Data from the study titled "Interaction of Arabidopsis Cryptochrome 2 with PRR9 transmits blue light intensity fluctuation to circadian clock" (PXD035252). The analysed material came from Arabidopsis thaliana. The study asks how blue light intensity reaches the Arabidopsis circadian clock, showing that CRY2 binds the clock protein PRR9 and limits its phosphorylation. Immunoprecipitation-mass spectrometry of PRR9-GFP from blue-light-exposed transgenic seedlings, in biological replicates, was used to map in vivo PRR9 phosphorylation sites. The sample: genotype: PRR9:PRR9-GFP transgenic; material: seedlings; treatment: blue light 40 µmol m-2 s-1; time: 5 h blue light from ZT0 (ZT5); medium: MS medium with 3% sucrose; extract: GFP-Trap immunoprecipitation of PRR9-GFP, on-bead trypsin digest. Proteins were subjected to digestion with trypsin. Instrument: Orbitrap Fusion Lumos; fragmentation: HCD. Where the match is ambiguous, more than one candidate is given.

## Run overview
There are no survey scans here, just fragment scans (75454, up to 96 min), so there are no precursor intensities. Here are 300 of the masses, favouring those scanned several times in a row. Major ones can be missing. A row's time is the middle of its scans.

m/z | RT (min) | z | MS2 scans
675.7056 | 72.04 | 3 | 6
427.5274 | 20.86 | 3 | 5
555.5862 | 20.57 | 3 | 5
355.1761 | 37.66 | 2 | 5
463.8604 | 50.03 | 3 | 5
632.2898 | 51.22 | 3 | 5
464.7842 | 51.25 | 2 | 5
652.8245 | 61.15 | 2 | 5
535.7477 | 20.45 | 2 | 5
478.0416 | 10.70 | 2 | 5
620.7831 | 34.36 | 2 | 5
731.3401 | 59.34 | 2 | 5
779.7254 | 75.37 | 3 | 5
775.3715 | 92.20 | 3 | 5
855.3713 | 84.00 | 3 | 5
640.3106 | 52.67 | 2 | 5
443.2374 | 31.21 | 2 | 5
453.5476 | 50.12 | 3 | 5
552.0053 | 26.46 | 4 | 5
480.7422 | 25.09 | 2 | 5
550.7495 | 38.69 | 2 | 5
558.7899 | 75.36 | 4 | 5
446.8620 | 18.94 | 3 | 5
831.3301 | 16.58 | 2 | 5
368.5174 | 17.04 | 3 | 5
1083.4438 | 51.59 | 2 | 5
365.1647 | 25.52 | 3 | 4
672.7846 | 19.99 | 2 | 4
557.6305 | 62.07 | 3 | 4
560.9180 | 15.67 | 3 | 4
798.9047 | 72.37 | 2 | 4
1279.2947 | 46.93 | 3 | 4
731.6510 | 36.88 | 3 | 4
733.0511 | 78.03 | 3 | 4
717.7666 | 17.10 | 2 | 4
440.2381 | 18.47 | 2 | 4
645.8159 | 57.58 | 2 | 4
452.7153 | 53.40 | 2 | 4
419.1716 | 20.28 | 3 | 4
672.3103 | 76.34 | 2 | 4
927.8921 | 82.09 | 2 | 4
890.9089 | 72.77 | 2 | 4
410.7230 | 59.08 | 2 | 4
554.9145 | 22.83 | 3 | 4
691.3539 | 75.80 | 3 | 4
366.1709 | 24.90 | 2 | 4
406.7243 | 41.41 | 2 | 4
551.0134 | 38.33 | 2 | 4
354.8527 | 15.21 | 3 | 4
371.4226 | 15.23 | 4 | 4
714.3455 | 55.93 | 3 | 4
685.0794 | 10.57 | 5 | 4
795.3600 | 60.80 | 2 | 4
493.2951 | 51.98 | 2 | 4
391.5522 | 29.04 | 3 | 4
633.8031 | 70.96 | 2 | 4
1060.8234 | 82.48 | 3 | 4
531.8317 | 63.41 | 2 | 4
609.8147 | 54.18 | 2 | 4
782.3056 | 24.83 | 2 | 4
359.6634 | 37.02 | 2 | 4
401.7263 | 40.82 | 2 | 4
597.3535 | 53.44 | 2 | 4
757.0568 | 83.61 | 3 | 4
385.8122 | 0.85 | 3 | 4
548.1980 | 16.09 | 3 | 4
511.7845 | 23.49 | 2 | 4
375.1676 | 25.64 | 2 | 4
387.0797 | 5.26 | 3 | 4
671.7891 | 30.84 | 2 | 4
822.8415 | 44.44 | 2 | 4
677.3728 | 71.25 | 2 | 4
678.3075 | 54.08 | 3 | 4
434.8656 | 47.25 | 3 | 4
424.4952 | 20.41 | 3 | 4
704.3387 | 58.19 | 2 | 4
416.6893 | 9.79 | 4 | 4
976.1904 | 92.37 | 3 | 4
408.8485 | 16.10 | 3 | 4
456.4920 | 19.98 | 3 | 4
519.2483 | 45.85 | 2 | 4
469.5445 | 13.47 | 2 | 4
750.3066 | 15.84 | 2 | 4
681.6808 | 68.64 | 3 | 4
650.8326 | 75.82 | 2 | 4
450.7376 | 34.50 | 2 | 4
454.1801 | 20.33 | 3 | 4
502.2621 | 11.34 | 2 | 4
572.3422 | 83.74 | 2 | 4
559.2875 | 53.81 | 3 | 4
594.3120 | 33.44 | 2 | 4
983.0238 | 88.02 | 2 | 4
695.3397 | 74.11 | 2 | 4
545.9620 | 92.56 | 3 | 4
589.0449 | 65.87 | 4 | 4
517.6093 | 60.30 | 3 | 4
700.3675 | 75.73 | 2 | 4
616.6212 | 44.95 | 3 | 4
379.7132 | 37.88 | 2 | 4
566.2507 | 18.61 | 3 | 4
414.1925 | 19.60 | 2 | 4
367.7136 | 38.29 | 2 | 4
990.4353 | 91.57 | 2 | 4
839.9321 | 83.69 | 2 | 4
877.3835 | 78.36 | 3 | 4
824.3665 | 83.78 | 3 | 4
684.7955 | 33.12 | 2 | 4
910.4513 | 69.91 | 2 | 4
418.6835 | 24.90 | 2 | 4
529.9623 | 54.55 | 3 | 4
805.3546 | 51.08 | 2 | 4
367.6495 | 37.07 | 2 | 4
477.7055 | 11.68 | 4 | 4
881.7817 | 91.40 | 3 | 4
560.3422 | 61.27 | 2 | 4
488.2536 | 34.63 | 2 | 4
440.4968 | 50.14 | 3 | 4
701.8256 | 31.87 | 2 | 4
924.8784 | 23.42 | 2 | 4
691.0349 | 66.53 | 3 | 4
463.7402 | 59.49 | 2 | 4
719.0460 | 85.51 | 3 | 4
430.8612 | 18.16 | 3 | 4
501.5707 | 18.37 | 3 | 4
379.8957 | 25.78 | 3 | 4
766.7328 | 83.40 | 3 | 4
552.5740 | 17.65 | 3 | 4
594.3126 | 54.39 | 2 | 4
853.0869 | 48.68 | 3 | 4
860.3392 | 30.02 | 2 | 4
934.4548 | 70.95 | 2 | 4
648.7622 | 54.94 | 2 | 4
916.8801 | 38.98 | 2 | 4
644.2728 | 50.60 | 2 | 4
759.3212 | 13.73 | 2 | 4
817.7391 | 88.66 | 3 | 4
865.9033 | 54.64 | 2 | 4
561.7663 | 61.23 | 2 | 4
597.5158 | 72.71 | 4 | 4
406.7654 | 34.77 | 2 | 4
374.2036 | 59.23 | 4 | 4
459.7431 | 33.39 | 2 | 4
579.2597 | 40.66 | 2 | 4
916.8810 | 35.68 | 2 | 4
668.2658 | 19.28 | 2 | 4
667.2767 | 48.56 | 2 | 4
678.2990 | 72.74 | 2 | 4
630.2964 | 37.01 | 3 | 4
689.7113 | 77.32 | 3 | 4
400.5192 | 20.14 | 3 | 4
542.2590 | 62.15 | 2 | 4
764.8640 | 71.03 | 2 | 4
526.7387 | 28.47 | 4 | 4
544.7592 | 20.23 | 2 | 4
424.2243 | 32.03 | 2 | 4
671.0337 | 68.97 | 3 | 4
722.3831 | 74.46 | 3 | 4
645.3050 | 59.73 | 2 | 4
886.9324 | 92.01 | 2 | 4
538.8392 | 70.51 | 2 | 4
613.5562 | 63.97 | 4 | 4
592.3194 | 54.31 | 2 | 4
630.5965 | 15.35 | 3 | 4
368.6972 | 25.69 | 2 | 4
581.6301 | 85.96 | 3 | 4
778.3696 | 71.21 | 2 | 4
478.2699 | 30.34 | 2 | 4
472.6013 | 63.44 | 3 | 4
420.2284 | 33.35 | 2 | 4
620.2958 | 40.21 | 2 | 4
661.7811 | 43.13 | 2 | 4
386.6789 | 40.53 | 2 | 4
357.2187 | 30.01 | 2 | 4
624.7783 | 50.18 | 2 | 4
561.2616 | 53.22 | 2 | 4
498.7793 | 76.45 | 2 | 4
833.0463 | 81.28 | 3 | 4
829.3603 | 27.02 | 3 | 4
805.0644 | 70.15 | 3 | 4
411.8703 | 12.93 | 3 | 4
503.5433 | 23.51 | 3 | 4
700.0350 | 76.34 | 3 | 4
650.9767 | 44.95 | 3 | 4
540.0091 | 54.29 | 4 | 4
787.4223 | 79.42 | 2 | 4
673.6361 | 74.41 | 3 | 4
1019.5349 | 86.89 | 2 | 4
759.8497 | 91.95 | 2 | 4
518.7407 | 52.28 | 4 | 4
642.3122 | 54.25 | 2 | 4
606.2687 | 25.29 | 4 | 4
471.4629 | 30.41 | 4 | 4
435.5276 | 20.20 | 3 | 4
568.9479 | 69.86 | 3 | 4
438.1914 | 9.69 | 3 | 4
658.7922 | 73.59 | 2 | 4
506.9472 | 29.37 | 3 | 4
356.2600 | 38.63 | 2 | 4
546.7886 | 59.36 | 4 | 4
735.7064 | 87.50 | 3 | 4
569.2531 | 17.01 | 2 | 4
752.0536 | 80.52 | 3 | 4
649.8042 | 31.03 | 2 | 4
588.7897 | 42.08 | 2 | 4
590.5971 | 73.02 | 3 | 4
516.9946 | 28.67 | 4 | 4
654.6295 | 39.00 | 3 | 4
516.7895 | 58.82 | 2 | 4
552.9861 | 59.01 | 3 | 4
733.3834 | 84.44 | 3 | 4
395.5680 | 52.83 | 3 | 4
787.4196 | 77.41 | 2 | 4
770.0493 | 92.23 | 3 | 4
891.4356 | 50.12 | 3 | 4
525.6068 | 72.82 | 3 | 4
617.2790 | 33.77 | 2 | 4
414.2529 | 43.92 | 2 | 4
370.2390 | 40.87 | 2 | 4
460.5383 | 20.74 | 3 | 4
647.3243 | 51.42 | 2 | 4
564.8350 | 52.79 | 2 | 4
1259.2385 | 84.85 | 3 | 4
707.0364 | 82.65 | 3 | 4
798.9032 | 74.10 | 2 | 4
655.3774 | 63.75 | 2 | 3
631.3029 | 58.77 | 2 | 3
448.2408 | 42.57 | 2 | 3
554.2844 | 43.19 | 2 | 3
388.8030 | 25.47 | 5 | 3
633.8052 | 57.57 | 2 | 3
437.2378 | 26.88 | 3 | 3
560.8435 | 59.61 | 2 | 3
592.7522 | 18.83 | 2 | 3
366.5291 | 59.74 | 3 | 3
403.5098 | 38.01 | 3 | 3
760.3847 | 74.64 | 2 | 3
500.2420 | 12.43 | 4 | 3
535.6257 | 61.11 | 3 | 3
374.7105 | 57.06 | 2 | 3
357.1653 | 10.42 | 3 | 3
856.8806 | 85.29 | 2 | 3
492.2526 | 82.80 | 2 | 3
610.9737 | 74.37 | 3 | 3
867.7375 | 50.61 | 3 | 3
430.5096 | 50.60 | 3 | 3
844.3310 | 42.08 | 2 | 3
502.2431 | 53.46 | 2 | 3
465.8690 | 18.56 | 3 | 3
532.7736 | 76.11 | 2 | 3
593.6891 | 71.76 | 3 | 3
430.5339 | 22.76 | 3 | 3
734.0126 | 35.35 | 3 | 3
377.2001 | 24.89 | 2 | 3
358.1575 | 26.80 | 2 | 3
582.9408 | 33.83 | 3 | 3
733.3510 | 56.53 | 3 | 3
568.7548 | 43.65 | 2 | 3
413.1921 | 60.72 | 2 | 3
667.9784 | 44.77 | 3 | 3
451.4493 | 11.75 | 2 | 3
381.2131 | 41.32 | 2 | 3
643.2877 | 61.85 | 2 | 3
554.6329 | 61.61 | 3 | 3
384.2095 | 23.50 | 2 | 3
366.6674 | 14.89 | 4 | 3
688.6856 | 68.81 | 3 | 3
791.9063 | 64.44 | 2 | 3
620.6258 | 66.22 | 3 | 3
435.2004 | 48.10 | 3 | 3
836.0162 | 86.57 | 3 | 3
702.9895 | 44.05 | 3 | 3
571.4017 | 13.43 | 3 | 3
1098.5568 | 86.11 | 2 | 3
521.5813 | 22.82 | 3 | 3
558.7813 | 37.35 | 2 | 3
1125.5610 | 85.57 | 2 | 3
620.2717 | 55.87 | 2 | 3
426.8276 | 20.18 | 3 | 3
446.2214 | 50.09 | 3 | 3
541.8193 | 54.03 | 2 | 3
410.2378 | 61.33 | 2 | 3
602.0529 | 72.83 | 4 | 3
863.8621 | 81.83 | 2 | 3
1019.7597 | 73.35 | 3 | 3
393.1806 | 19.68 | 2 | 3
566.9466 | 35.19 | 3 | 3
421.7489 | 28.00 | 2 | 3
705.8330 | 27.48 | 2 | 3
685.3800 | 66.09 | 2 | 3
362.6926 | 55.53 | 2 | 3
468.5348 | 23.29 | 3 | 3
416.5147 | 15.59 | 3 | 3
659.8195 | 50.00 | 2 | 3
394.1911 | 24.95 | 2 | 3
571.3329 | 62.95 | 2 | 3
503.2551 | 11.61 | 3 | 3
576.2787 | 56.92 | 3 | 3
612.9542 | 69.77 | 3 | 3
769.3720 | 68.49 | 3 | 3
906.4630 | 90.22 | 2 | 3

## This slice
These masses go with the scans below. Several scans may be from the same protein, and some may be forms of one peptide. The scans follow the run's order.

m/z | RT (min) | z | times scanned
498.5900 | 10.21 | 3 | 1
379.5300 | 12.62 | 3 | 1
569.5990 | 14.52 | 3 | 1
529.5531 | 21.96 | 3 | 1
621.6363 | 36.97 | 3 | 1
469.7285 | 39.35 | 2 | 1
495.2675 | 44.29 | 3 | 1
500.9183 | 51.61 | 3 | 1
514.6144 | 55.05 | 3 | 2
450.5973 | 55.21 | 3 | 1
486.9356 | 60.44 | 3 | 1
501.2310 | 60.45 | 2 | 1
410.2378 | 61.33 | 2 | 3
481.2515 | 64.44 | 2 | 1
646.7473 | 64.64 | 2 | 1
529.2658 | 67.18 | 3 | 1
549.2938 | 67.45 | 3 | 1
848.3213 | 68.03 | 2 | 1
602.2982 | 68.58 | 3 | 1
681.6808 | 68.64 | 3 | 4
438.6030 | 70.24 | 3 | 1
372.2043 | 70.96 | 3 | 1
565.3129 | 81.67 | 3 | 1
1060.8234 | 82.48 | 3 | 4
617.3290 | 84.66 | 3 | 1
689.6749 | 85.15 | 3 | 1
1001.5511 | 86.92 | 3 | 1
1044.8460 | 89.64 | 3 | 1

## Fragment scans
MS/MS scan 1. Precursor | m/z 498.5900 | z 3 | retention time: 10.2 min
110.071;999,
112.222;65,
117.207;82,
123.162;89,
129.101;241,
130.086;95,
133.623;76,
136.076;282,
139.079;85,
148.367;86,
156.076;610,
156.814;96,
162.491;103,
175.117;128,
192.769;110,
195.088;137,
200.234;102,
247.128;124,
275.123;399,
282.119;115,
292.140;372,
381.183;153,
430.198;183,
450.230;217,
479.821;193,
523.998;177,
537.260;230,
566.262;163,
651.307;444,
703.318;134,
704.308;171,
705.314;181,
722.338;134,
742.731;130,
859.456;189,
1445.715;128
Peptide call: KPTGVSTTANSSTSR (0.90)
Matched peaks: 175.117 [y1+], 450.230 [y4+], 537.260 [y5+], 651.307 [y6+], 705.314 [y7-NH3+], 722.338 [y7+]

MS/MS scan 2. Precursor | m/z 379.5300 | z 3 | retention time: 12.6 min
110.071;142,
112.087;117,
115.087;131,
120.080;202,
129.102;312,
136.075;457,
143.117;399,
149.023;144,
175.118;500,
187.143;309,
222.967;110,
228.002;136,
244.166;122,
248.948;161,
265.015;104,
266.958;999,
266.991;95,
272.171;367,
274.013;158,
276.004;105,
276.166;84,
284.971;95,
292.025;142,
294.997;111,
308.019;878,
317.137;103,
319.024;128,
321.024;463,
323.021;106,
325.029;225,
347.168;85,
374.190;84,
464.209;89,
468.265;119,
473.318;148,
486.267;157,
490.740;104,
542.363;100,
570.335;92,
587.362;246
Peptide call: RC[Carbamidomethyl]FSTGRPR (0.98)
Matched peaks: 112.087 [immonium R-NH3], 120.080 [immonium F], 175.118 [y1+], 272.171 [y2+], 317.137 [b2+], 464.209 [b3+], 468.265 [y4-NH3+], 490.740 [y8++]

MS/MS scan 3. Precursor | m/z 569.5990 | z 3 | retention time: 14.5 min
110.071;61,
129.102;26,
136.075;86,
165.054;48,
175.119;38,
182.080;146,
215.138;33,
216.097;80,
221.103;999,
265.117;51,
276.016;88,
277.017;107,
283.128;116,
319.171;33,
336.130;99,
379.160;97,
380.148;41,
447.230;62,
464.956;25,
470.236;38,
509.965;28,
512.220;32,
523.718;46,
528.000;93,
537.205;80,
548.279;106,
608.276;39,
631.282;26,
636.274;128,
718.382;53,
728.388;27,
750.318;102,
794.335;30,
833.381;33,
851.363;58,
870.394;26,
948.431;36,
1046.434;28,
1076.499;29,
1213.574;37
Peptide call: IENHHQDDGLTQSGR (0.99)
Matched peaks: 110.071 [immonium H], 175.119 [y1+], 215.138 [a2+], 319.171 [y3+], 447.230 [y4+], 523.718 [b9++], 548.279 [y5+], 718.382 [y7+], 948.431 [y9+], 1046.434 [b9+], 1076.499 [y10+], 1213.574 [y11+]

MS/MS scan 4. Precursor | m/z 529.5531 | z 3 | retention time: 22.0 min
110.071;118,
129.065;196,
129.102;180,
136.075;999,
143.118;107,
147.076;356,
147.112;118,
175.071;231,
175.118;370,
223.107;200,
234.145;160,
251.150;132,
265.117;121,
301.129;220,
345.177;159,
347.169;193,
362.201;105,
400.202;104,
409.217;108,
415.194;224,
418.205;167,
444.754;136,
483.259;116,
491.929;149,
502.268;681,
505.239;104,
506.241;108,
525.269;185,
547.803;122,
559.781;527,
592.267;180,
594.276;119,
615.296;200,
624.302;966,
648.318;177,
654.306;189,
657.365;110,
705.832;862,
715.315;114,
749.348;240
Peptide call: VYHC[Carbamidomethyl]DEEEYQSK (0.99)
Matched peaks: 110.071 [immonium H], 129.102 [y1-H2O+], 136.075 [immonium Y], 147.112 [y1+], 234.145 [y2+], 345.177 [y3-NH3+], 362.201 [y3+], 400.202 [b3+], 525.269 [y4+], 654.306 [y5+]

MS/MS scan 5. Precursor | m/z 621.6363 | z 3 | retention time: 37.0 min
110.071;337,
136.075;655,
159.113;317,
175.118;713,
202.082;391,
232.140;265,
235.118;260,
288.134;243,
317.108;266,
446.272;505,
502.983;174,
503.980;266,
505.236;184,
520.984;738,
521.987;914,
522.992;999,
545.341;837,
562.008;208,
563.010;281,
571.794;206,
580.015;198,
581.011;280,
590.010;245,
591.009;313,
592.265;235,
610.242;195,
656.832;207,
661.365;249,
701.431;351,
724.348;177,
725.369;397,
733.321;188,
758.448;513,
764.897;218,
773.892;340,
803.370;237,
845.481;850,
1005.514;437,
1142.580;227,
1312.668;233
Peptide call: SNDPHGLHC[Carbamidomethyl]SGGVVLASR (0.99)
Matched peaks: 110.071 [immonium H], 175.118 [y1+], 202.082 [b2+], 235.118 [int(PH)], 317.108 [b3+], 446.272 [y4+], 545.341 [y5+], 571.794 [y11++], 610.242 [b12++], 656.832 [y13++], 701.431 [y7+], 725.369 [y14++], 758.448 [y8+], 764.897 [y15-H2O++], 773.892 [y15++], 845.481 [y9+], 1005.514 [y10+], 1142.580 [y11+], 1312.668 [y13+]

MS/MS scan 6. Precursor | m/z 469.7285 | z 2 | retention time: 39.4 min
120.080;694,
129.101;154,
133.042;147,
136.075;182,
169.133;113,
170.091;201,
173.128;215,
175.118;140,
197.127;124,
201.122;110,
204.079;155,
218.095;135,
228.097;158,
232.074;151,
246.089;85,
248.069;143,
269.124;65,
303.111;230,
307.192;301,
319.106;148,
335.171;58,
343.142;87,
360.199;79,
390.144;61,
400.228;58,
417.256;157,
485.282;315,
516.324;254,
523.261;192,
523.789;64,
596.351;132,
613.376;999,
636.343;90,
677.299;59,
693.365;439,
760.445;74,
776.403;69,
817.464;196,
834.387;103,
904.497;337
Peptide call: NMGLYGQR (0.99)
Matched peaks: 136.075 [immonium Y], 175.118 [y1+], 218.095 [a2+], 246.089 [b2+], 303.111 [b3+], 360.199 [y3+], 523.261 [y4+], 636.343 [y5+], 693.365 [y6+]

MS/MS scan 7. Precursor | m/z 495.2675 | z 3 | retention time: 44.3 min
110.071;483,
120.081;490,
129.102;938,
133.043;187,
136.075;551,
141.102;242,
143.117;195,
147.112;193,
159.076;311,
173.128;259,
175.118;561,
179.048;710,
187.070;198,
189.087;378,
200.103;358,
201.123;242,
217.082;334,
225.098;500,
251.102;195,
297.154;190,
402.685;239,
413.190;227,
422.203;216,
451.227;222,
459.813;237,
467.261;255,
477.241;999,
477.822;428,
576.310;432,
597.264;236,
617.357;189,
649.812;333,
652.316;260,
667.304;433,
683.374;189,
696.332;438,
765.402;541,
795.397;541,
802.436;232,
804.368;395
Peptide call: STVH[Carbamidomethyl]DVVLVGGSTR (0.55); or [Carbamidomethyl]-STVHDVVLVGGSTR (0.10); or STVHD[Carbamidomethyl]VVLVGGSTR (0.05)
Matched peaks, taking the likeliest candidate: 110.071 [immonium H], 175.118 [y1+], 189.087 [b2+], 477.241 [y5+], 576.310 [y6+], 597.264 [b5+], 696.332 [b6+], 795.397 [b7+]

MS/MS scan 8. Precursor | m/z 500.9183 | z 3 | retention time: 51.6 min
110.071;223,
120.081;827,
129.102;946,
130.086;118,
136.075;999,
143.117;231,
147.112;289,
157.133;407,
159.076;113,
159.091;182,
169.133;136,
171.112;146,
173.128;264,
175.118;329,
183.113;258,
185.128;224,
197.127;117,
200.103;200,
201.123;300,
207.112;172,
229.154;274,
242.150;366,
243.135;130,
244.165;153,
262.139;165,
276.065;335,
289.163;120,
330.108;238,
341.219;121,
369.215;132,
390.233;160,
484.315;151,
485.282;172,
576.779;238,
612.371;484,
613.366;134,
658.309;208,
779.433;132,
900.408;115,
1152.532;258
Peptide call: LAYGDNSEFIKDK isolated at M+1 (0.99)
Matched peaks: 120.081 [immonium F], 129.102 [y1-H2O+], 130.086 [y1-NH3+], 136.075 [immonium Y], 147.112 [y1+], 157.133 [a2+], 185.128 [b2+], 262.139 [y2+], 390.233 [y3+], 576.779 [y10++], 658.309 [y11++], 779.433 [y6+]

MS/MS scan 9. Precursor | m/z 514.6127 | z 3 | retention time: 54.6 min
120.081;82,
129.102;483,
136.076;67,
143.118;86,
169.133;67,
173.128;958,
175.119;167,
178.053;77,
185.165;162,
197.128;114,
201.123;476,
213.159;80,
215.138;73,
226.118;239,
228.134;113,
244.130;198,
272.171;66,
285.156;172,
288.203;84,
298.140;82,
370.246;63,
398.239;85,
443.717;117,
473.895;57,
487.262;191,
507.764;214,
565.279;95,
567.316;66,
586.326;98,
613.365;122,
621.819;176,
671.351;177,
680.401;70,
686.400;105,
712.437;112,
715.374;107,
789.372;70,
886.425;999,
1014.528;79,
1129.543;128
Peptide call: SLVLDKPEQDELR (0.99)
Matched peaks: 173.128 [a2+], 175.119 [y1+], 185.165 [int(LV-CO)], 201.123 [b2+], 213.159 [int(LV)], 244.130 [int(DK)], 288.203 [y2+], 443.717 [y7++], 507.764 [y8++], 565.279 [y9++], 621.819 [y10++], 671.351 [y11++], 789.372 [y6+], 886.425 [y7+], 1014.528 [y8+], 1129.543 [y9+]

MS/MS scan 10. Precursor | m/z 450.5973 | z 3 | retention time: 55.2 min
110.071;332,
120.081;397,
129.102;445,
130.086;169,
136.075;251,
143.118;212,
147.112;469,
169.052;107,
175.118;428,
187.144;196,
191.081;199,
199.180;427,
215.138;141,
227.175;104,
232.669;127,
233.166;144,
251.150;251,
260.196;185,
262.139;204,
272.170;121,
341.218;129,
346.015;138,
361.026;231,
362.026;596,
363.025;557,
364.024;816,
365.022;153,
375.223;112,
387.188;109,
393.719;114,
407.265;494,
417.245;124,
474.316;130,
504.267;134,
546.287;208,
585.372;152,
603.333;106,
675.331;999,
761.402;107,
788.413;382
Peptide call: HLKLPSAVEIDK (0.99)
Matched peaks: 110.071 [immonium H], 129.102 [y1-H2O+], 130.086 [y1-NH3+], 147.112 [y1+], 251.150 [b2+], 262.139 [y2+], 375.223 [y3+], 474.316 [b4-H2O+], 504.267 [y4+], 603.333 [y5+], 761.402 [y7+]

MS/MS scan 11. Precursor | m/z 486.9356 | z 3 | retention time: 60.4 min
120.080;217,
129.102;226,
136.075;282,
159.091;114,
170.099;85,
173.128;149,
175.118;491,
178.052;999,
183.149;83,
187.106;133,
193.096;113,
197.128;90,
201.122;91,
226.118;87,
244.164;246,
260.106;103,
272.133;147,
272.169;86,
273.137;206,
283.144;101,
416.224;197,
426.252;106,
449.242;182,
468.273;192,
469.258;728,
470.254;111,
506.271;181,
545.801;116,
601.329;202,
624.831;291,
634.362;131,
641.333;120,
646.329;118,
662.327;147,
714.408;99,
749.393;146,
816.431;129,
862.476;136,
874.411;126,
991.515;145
Peptide call: LPSAVEIDKAYPR (0.99)
Matched peaks: 136.075 [immonium Y], 175.118 [y1+], 183.149 [a2+], 272.169 [y2+], 449.242 [y12+++], 468.273 [b5+], 506.271 [y4+], 545.801 [y9++], 624.831 [y11++], 634.362 [y5+], 749.393 [y6+], 862.476 [y7+], 991.515 [y8+]
Apparently also in the isolation window: FRLDNLGPQPGSR (3+), giving 416.224 [y4+], 641.333 [y6+], 646.329 [b5+], 816.431 [b7+]

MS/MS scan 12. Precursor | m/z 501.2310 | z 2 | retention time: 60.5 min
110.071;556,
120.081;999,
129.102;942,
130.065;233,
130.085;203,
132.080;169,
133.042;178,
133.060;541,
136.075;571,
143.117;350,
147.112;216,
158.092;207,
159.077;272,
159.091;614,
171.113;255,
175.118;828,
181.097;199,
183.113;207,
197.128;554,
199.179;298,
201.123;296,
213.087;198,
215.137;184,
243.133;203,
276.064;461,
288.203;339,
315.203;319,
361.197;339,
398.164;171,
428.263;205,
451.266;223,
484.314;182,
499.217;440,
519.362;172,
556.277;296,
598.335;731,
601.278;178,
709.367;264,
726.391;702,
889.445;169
Peptide call: DC[Carbamidomethyl]QFYLR (0.99)
Matched peaks: 120.081 [immonium F], 133.042 [immonium C(cam)], 136.075 [immonium Y], 158.092 [y1-NH3+], 175.118 [y1+], 276.064 [b2+], 288.203 [y2+], 451.266 [y3+], 598.335 [y4+], 709.367 [y5-NH3+], 726.391 [y5+]

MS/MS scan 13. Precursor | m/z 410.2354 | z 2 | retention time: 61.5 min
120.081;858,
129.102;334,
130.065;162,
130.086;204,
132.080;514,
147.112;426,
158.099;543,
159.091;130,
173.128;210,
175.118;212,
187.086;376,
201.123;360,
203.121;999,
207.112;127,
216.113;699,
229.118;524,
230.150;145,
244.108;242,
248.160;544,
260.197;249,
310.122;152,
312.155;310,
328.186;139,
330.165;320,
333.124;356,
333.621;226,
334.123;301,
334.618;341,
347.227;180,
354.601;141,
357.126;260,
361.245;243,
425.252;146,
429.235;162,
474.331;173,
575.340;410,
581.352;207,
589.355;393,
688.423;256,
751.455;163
Peptide call: MVDLTLK (0.99)
Matched peaks: 129.102 [y1-H2O+], 130.086 [y1-NH3+], 147.112 [y1+], 203.121 [a2+], 260.197 [y2+], 312.155 [int(DLT-H2O)], 328.186 [int(VDL)], 330.165 [int(DLT)], 361.245 [y3+], 429.235 [int(VDLT)], 474.331 [y4+], 589.355 [y5+], 688.423 [y6+]

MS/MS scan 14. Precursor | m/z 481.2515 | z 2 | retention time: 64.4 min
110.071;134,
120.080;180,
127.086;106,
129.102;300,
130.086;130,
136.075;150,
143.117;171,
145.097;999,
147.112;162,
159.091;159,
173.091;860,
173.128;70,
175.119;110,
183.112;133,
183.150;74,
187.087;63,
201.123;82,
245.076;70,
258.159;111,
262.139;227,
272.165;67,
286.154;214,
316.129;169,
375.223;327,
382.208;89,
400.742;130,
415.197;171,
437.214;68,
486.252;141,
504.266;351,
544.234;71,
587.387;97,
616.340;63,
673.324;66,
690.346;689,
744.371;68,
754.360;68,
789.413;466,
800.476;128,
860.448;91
Peptide call: TAVWELDK (0.99)
Matched peaks: 129.102 [y1-H2O+], 130.086 [y1-NH3+], 145.097 [a2+], 147.112 [y1+], 159.091 [immonium W], 173.091 [b2+], 258.159 [int(VW-CO)], 262.139 [y2+], 286.154 [int(VW)], 316.129 [int(WE)], 375.223 [y3+], 415.197 [int(VWE)], 486.252 [y4-H2O+], 504.266 [y4+], 673.324 [y5-NH3+], 690.346 [y5+], 789.413 [y6+], 860.448 [y7+]

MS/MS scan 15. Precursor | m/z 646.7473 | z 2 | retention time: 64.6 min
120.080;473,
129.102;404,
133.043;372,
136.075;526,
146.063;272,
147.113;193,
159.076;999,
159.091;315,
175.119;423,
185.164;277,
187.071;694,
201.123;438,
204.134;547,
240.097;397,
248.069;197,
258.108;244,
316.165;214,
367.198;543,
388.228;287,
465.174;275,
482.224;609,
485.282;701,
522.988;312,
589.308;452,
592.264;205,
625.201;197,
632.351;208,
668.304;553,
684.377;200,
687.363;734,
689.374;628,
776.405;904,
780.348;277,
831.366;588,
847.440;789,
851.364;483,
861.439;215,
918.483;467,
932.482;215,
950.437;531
Peptide call: DADC[Carbamidomethyl]YWDYGK (0.99)
Matched peaks: 129.102 [y1-H2O+], 133.043 [immonium C(cam)], 136.075 [immonium Y], 147.113 [y1+], 159.076 [a2+], 159.091 [immonium W], 187.071 [b2+], 204.134 [y2+], 367.198 [y3+], 465.174 [int(YWD)], 482.224 [y4+], 668.304 [y5+], 831.366 [y6+]

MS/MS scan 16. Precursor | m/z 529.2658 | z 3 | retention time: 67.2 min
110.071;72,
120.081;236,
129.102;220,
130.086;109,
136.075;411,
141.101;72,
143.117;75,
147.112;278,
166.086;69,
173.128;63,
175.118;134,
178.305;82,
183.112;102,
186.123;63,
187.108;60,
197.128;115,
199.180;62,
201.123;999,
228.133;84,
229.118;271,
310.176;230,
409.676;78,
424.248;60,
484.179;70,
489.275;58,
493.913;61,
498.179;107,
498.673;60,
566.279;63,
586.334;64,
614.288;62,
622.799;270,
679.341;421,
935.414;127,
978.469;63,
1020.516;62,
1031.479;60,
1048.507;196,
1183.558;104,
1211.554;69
Peptide call: DLLNVSRDEYAYK (0.90)
Matched peaks: 129.102 [y1-H2O+], 130.086 [y1-NH3+], 136.075 [immonium Y], 147.112 [y1+], 187.108 [int(VS)], 201.123 [a2+], 228.133 [int(LN)], 229.118 [b2+], 310.176 [y2+], 614.288 [y10-NH3++], 622.799 [y10++], 679.341 [y11++], 1031.479 [y8+]

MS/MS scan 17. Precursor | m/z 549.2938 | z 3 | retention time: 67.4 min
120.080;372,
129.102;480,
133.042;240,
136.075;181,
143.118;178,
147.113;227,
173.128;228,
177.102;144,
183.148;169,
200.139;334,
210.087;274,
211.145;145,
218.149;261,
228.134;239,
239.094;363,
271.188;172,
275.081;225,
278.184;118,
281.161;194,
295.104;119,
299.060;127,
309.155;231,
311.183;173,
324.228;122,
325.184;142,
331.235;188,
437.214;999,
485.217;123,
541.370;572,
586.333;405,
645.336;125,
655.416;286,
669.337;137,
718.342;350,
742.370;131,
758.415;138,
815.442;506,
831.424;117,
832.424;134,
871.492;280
Peptide call: MKELESIC[Carbamidomethyl]NPIIAK (0.99)
Matched peaks: 129.102 [y1-H2O+], 133.042 [immonium C(cam)], 147.113 [y1+], 200.139 [y2-H2O+], 218.149 [y2+], 271.188 [y5++], 324.228 [int(PII)], 325.184 [int(NPI)], 331.235 [y3+], 485.217 [int(IC[Carbamidomethyl]NP)], 541.370 [y5+], 655.416 [y6+], 718.342 [b6+], 815.442 [y7+], 831.424 [b7+]

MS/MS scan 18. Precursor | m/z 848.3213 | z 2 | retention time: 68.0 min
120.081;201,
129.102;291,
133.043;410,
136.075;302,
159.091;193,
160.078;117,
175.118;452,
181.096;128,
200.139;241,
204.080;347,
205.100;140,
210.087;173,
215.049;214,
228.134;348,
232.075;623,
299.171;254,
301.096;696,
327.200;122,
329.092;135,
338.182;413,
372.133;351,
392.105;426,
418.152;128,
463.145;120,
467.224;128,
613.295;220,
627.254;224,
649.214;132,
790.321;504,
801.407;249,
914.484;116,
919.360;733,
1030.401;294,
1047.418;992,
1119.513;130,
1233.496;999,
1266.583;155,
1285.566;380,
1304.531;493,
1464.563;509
Peptide call: AC[Carbamidomethyl]C[Carbamidomethyl]AWQEYC[Carbamidomethyl]EYR (0.99)
Matched peaks: 133.043 [immonium C(cam)], 136.075 [immonium Y], 159.091 [immonium W], 175.118 [y1+], 204.080 [a2+], 232.075 [b2+], 338.182 [y2+], 392.105 [b3+], 418.152 [int(C[Carbamidomethyl]AW)], 463.145 [b4+], 467.224 [y3+], 627.254 [y4+], 790.321 [y5+], 919.360 [y6+], 1030.401 [y7-NH3+], 1047.418 [y7+], 1233.496 [y8+], 1304.531 [y9+], 1464.563 [y10+]

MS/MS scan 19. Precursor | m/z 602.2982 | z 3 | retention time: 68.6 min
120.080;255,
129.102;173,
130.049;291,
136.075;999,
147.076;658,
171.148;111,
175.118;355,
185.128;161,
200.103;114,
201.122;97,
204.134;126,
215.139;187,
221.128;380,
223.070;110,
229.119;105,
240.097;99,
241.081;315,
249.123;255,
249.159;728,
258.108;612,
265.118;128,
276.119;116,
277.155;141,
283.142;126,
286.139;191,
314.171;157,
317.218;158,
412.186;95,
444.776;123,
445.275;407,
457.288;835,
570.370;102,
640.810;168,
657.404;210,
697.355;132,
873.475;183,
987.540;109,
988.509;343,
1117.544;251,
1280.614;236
Peptide call: YITFYEDSESIPGKR (0.99)
Matched peaks: 120.080 [immonium F], 136.075 [immonium Y], 175.118 [y1+], 201.122 [int(SI)], 215.139 [int(IT)], 221.128 [int(TF-CO)], 249.123 [int(TF)], 249.159 [a2+], 277.155 [b2+], 412.186 [int(TFY)], 457.288 [y4+], 570.370 [y5+], 640.810 [y11++], 657.404 [y6+], 873.475 [y8+], 988.509 [y9+], 1117.544 [y10+], 1280.614 [y11+]

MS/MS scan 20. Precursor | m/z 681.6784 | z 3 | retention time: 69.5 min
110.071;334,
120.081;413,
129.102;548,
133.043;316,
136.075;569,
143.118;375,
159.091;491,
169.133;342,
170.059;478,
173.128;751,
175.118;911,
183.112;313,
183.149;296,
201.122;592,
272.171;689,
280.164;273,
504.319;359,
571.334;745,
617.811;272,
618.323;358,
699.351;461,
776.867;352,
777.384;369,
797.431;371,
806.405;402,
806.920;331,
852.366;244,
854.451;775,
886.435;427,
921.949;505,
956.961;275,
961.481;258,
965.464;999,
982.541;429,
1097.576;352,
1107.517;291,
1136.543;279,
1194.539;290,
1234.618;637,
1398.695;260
Peptide call: ISAC[Carbamidomethyl]TLYHDKGPEPWLR (0.99)
Matched peaks: 110.071 [immonium H], 133.043 [immonium C(cam)], 136.075 [immonium Y], 159.091 [immonium W], 173.128 [a2+], 175.118 [y1+], 183.112 [b2-H2O+], 201.122 [b2+], 571.334 [y4+], 617.811 [y10++], 699.351 [y11++], 776.867 [b14-NH3++], 797.431 [y6+], 806.405 [y13++], 854.451 [y7+], 886.435 [y14++], 921.949 [y15++], 956.961 [y16-NH3++], 965.464 [y16++], 982.541 [y8+], 1097.576 [y9+], 1234.618 [y10+]

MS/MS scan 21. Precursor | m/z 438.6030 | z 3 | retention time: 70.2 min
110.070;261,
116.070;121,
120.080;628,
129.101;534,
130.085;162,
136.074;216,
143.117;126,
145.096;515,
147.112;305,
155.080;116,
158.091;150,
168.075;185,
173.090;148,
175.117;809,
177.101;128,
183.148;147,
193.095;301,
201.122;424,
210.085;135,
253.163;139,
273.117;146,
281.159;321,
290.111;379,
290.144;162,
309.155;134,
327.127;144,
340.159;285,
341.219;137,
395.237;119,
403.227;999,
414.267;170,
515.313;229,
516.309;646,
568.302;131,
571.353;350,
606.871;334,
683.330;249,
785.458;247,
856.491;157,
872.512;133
Peptide call: TAIRPIFTGPLK (0.99)
Matched peaks: 120.080 [immonium F], 129.101 [y1-H2O+], 130.085 [y1-NH3+], 145.096 [a2+], 147.112 [y1+], 155.080 [b2-H2O+], 173.090 [b2+], 414.267 [y4+], 515.313 [y5+], 571.353 [y10++], 606.871 [y11++], 872.512 [y8+]

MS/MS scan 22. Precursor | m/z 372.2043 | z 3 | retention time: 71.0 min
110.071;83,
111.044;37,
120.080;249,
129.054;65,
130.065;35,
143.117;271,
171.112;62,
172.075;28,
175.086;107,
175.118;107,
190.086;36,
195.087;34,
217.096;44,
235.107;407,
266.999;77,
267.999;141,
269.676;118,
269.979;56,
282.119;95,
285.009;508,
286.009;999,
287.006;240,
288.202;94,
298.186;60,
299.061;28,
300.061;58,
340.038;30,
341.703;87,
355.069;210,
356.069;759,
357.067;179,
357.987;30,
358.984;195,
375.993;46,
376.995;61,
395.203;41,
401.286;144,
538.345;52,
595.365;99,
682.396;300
Peptide call: DFGLSGHILR (0.99)
Matched peaks: 110.071 [immonium H], 120.080 [immonium F], 175.118 [y1+], 235.107 [a2+], 269.676 [y4++], 282.119 [int(SGH)], 288.202 [y2+], 298.186 [y5++], 341.703 [y6++], 395.203 [int(LSGH)], 401.286 [y3+], 538.345 [y4+], 595.365 [y5+], 682.396 [y6+]

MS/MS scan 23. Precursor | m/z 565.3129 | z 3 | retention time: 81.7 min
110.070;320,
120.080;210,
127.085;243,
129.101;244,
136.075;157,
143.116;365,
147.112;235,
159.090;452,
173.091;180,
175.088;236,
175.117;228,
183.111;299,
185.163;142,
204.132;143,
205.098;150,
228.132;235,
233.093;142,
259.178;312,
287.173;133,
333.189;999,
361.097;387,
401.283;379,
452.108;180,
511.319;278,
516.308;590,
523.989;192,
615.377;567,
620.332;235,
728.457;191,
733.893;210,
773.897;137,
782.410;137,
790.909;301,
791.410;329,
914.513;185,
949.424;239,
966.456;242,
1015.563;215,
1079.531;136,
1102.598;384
Peptide call: LNGGLHSTGELVDLIR (0.99)
Matched peaks: 110.070 [immonium H], 175.117 [y1+], 228.132 [b2+], 401.283 [y3+], 516.308 [y4+], 615.377 [y5+], 620.332 [y11++], 728.457 [y6+], 733.893 [y14++], 782.410 [y15-NH3++], 790.909 [y15++], 791.410 [y15++ 13C], 914.513 [y8+], 949.424 [b10-NH3+], 966.456 [b10+], 1015.563 [y9+], 1079.531 [b11+], 1102.598 [y10+]

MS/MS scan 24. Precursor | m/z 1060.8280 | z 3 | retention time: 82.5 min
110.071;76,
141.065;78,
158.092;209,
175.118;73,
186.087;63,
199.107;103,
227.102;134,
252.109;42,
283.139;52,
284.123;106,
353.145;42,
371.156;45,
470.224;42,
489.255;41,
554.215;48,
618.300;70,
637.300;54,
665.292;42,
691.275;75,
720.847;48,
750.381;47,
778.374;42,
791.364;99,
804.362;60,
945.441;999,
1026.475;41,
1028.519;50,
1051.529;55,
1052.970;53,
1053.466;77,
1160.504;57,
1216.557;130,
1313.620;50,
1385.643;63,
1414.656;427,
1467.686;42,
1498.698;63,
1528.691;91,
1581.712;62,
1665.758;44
Peptide call: NAPEGSFFLLHAC[Carbamidomethyl]AHNPTGVDPTEEQWR (0.90)
Matched peaks: 110.071 [immonium H], 158.092 [a2+], 175.118 [y1+], 186.087 [b2+], 199.107 [int(PT)], 227.102 [int(PE)], 252.109 [int(HN)], 283.139 [b3+], 284.123 [int(PEG)], 371.156 [int(PEGS)], 470.224 [int(PTGVD)], 489.255 [y3+], 618.300 [y4+], 665.292 [int(PEGSFF)], 945.441 [y7+], 1052.970 [y18++], 1053.466 [y18++ 13C], 1216.557 [y10+], 1414.656 [y12+], 1528.691 [y13+], 1665.758 [y14+]

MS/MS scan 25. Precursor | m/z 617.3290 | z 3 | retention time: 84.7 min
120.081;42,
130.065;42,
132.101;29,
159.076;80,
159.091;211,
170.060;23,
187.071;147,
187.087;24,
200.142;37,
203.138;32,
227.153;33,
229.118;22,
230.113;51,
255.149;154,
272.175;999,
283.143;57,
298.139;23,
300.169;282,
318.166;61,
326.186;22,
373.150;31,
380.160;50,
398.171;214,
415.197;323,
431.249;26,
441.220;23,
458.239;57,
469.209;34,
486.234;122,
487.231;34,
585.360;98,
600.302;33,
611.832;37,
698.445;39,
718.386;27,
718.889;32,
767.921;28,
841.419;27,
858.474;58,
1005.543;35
Peptide call: DSLVNVGPVKDFAYGLR (0.90)
Matched peaks: 120.081 [immonium F], 298.139 [b3-H2O+], 611.832 [y11++], 718.386 [y13++], 718.889 [y13++ 13C], 767.921 [y14++], 841.419 [y7+]
Apparently also in the isolation window: TGAFC[Carbamidomethyl]IPVLEK (2+), giving 159.076 [b2+], 230.113 [b3+], 585.360 [y5+], 698.445 [y6+], 858.474 [y7+], 1005.543 [y8+]

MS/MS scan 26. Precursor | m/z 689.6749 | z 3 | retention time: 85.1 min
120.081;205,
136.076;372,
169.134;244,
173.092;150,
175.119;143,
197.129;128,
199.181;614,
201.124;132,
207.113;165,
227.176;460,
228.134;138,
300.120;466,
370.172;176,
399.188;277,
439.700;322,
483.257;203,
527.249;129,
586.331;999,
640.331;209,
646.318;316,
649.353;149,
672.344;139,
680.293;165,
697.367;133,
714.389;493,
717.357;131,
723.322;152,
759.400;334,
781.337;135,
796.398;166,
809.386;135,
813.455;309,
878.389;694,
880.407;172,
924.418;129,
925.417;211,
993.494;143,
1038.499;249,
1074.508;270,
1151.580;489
Peptide call: FSPGSQIYIPVPTWSNHH (0.90)
Matched peaks: 120.081 [immonium F], 136.076 [immonium Y], 207.113 [a2+], 370.172 [int(PGSQ)], 439.700 [y7++], 483.257 [int(PGSQI)], 646.318 [int(PGSQIY)], 680.293 [y5+], 717.357 [b7+], 723.322 [int(PTWSNH)], 781.337 [y6+], 796.398 [y13++], 878.389 [y7+], 880.407 [b8+], 993.494 [b9+], 1074.508 [y9+]

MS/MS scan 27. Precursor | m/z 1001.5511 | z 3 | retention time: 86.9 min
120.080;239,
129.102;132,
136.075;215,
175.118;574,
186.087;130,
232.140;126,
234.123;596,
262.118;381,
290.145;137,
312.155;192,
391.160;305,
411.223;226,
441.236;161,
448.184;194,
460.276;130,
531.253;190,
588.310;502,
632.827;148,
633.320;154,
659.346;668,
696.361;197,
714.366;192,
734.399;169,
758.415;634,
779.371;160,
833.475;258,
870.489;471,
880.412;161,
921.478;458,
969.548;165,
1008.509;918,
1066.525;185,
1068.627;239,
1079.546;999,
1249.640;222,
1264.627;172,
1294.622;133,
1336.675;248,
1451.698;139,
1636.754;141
Peptide call: LPTEPPVVSSQEVAATQTVVVPDVVIAEK (0.90)
Matched peaks: 129.102 [y1-H2O+], 441.236 [b4+], 460.276 [y4+], 734.399 [b7+], 833.475 [b8+], 870.489 [y8+], 969.548 [y9+], 1068.627 [y10+], 1264.627 [b12+]

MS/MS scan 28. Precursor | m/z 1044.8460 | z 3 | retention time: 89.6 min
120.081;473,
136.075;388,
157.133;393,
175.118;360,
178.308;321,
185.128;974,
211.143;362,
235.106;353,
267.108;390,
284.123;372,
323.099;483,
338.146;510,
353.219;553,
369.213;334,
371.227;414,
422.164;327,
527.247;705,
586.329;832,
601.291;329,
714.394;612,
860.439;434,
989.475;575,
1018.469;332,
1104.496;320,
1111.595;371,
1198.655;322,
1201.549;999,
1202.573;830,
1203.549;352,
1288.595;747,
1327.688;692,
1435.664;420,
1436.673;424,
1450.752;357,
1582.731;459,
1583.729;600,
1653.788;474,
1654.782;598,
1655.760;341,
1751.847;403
Peptide call: AIVSLSPAGSVDPDAVAFFSPDEGGSYLHAR (0.90)
Matched peaks: 120.081 [immonium F], 136.075 [immonium Y], 157.133 [a2+], 175.118 [y1+], 185.128 [b2+], 235.106 [int(FS)], 284.123 [int(PDA)], 353.219 [b4-H2O+], 369.213 [int(LSPA)], 371.227 [b4+], 527.247 [int(PAGSVD)], 601.291 [y11++], 860.439 [y8+], 989.475 [y9+], 1018.469 [y19++], 1104.496 [y10+], 1201.549 [y11+], 1288.595 [y12+], 1435.664 [y13+], 1436.673 [y13+ 13C], 1582.731 [y14+], 1583.729 [y14+ 13C], 1653.788 [y15+], 1654.782 [y15+ 13C]

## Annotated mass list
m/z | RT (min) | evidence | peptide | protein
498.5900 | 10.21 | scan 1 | KPTGVSTTANSSTSR | IQD29
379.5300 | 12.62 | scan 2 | RC[Carbamidomethyl]FSTGRPR | rps14
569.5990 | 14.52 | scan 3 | IENHHQDDGLTQSGR | IQD29
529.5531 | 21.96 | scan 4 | VYHC[Carbamidomethyl]DEEEYQSK | PSAT
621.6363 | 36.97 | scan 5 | SNDPHGLHC[Carbamidomethyl]SGGVVLASR | VHA-E1
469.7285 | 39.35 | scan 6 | NMGLYGQR | ASP1
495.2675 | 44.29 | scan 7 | STVH[Carbamidomethyl]DVVLVGGSTR (uncertain) | HSP70-1, if the peptide is right
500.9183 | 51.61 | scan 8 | LAYGDNSEFIKDK isolated at M+1 | ASP1
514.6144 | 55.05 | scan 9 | SLVLDKPEQDELR | IQD29
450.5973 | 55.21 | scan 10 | HLKLPSAVEIDK | SRP19
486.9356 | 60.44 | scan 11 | LPSAVEIDKAYPR | SRP19
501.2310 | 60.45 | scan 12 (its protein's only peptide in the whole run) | DC[Carbamidomethyl]QFYLR | At1g04990 (rests on one peptide)
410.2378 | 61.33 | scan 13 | MVDLTLK | ASP1
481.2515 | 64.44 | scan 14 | TAVWELDK | PSAT
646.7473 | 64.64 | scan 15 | DADC[Carbamidomethyl]YWDYGK | PSAT
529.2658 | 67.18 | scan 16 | DLLNVSRDEYAYK | VHA-E1
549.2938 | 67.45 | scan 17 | MKELESIC[Carbamidomethyl]NPIIAK | HSP70-1 (or a close relative)
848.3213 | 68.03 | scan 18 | AC[Carbamidomethyl]C[Carbamidomethyl]AWQEYC[Carbamidomethyl]EYR | PSAT
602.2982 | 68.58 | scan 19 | YITFYEDSESIPGKR | PSAT
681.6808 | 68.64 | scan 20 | ISAC[Carbamidomethyl]TLYHDKGPEPWLR | CPSF160
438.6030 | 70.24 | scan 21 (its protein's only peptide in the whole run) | TAIRPIFTGPLK | ALG11 (rests on one peptide)
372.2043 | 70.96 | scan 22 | DFGLSGHILR | rps14
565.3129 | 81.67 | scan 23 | LNGGLHSTGELVDLIR | argininosuccinate lyase (A0A7G2F6K8)
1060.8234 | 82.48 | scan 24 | NAPEGSFFLLHAC[Carbamidomethyl]AHNPTGVDPTEEQWR | ASP1
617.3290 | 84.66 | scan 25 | DSLVNVGPVKDFAYGLR | CPSF160
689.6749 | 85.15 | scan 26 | FSPGSQIYIPVPTWSNHH | ASP1
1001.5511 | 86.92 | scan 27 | LPTEPPVVSSQEVAATQTVVVPDVVIAEK | IQD29
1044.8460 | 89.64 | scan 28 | AIVSLSPAGSVDPDAVAFFSPDEGGSYLHAR | MED27

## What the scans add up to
- Scans 1, 3, 9 and 27: 4 peptides of Protein IQ-DOMAIN 29 (IQD29, A0A1P8B0B7). These scans cover residues 51-79, 284-298, 424-436 and 493-507 of its 597 residues.
- Scans 2 and 22: 2 peptides of Small ribosomal subunit protein uS14c (rps14, P56804). These scans cover residues 62-70 and 75-84 of its 100 residues.
- Scans 4, 14, 15, 18 and 19: 5 peptides of Phospholipid--sterol O-acyltransferase (PSAT, Q4VCM1). These scans cover residues 301-312, 521-543 and 586-607 of its 633 residues.
- Scans 5 and 16: 2 peptides of V-type proton ATPase subunit E1 (VHA-E1, Q39258). These scans cover residues 99-111 and 178-195 of its 230 residues.
- Scans 6, 8, 13, 24 and 26: 5 peptides of Aspartate aminotransferase, mitochondrial (ASP1, P46643). These scans cover residues 104-123, 147-164, 198-225 and 278-285 of its 430 residues.
- Scans 10 and 11: 2 peptides of Signal recognition particle 19 kDa protein (SRP19, Q943Z6). These scans cover residues 51-66 of its 145 residues.
- Scans 20 and 25: 2 peptides of Cleavage and polyadenylation specificity factor subunit 1 (CPSF160, Q9FGR0). These scans cover residues 509-525 and 735-751 of its 1442 residues.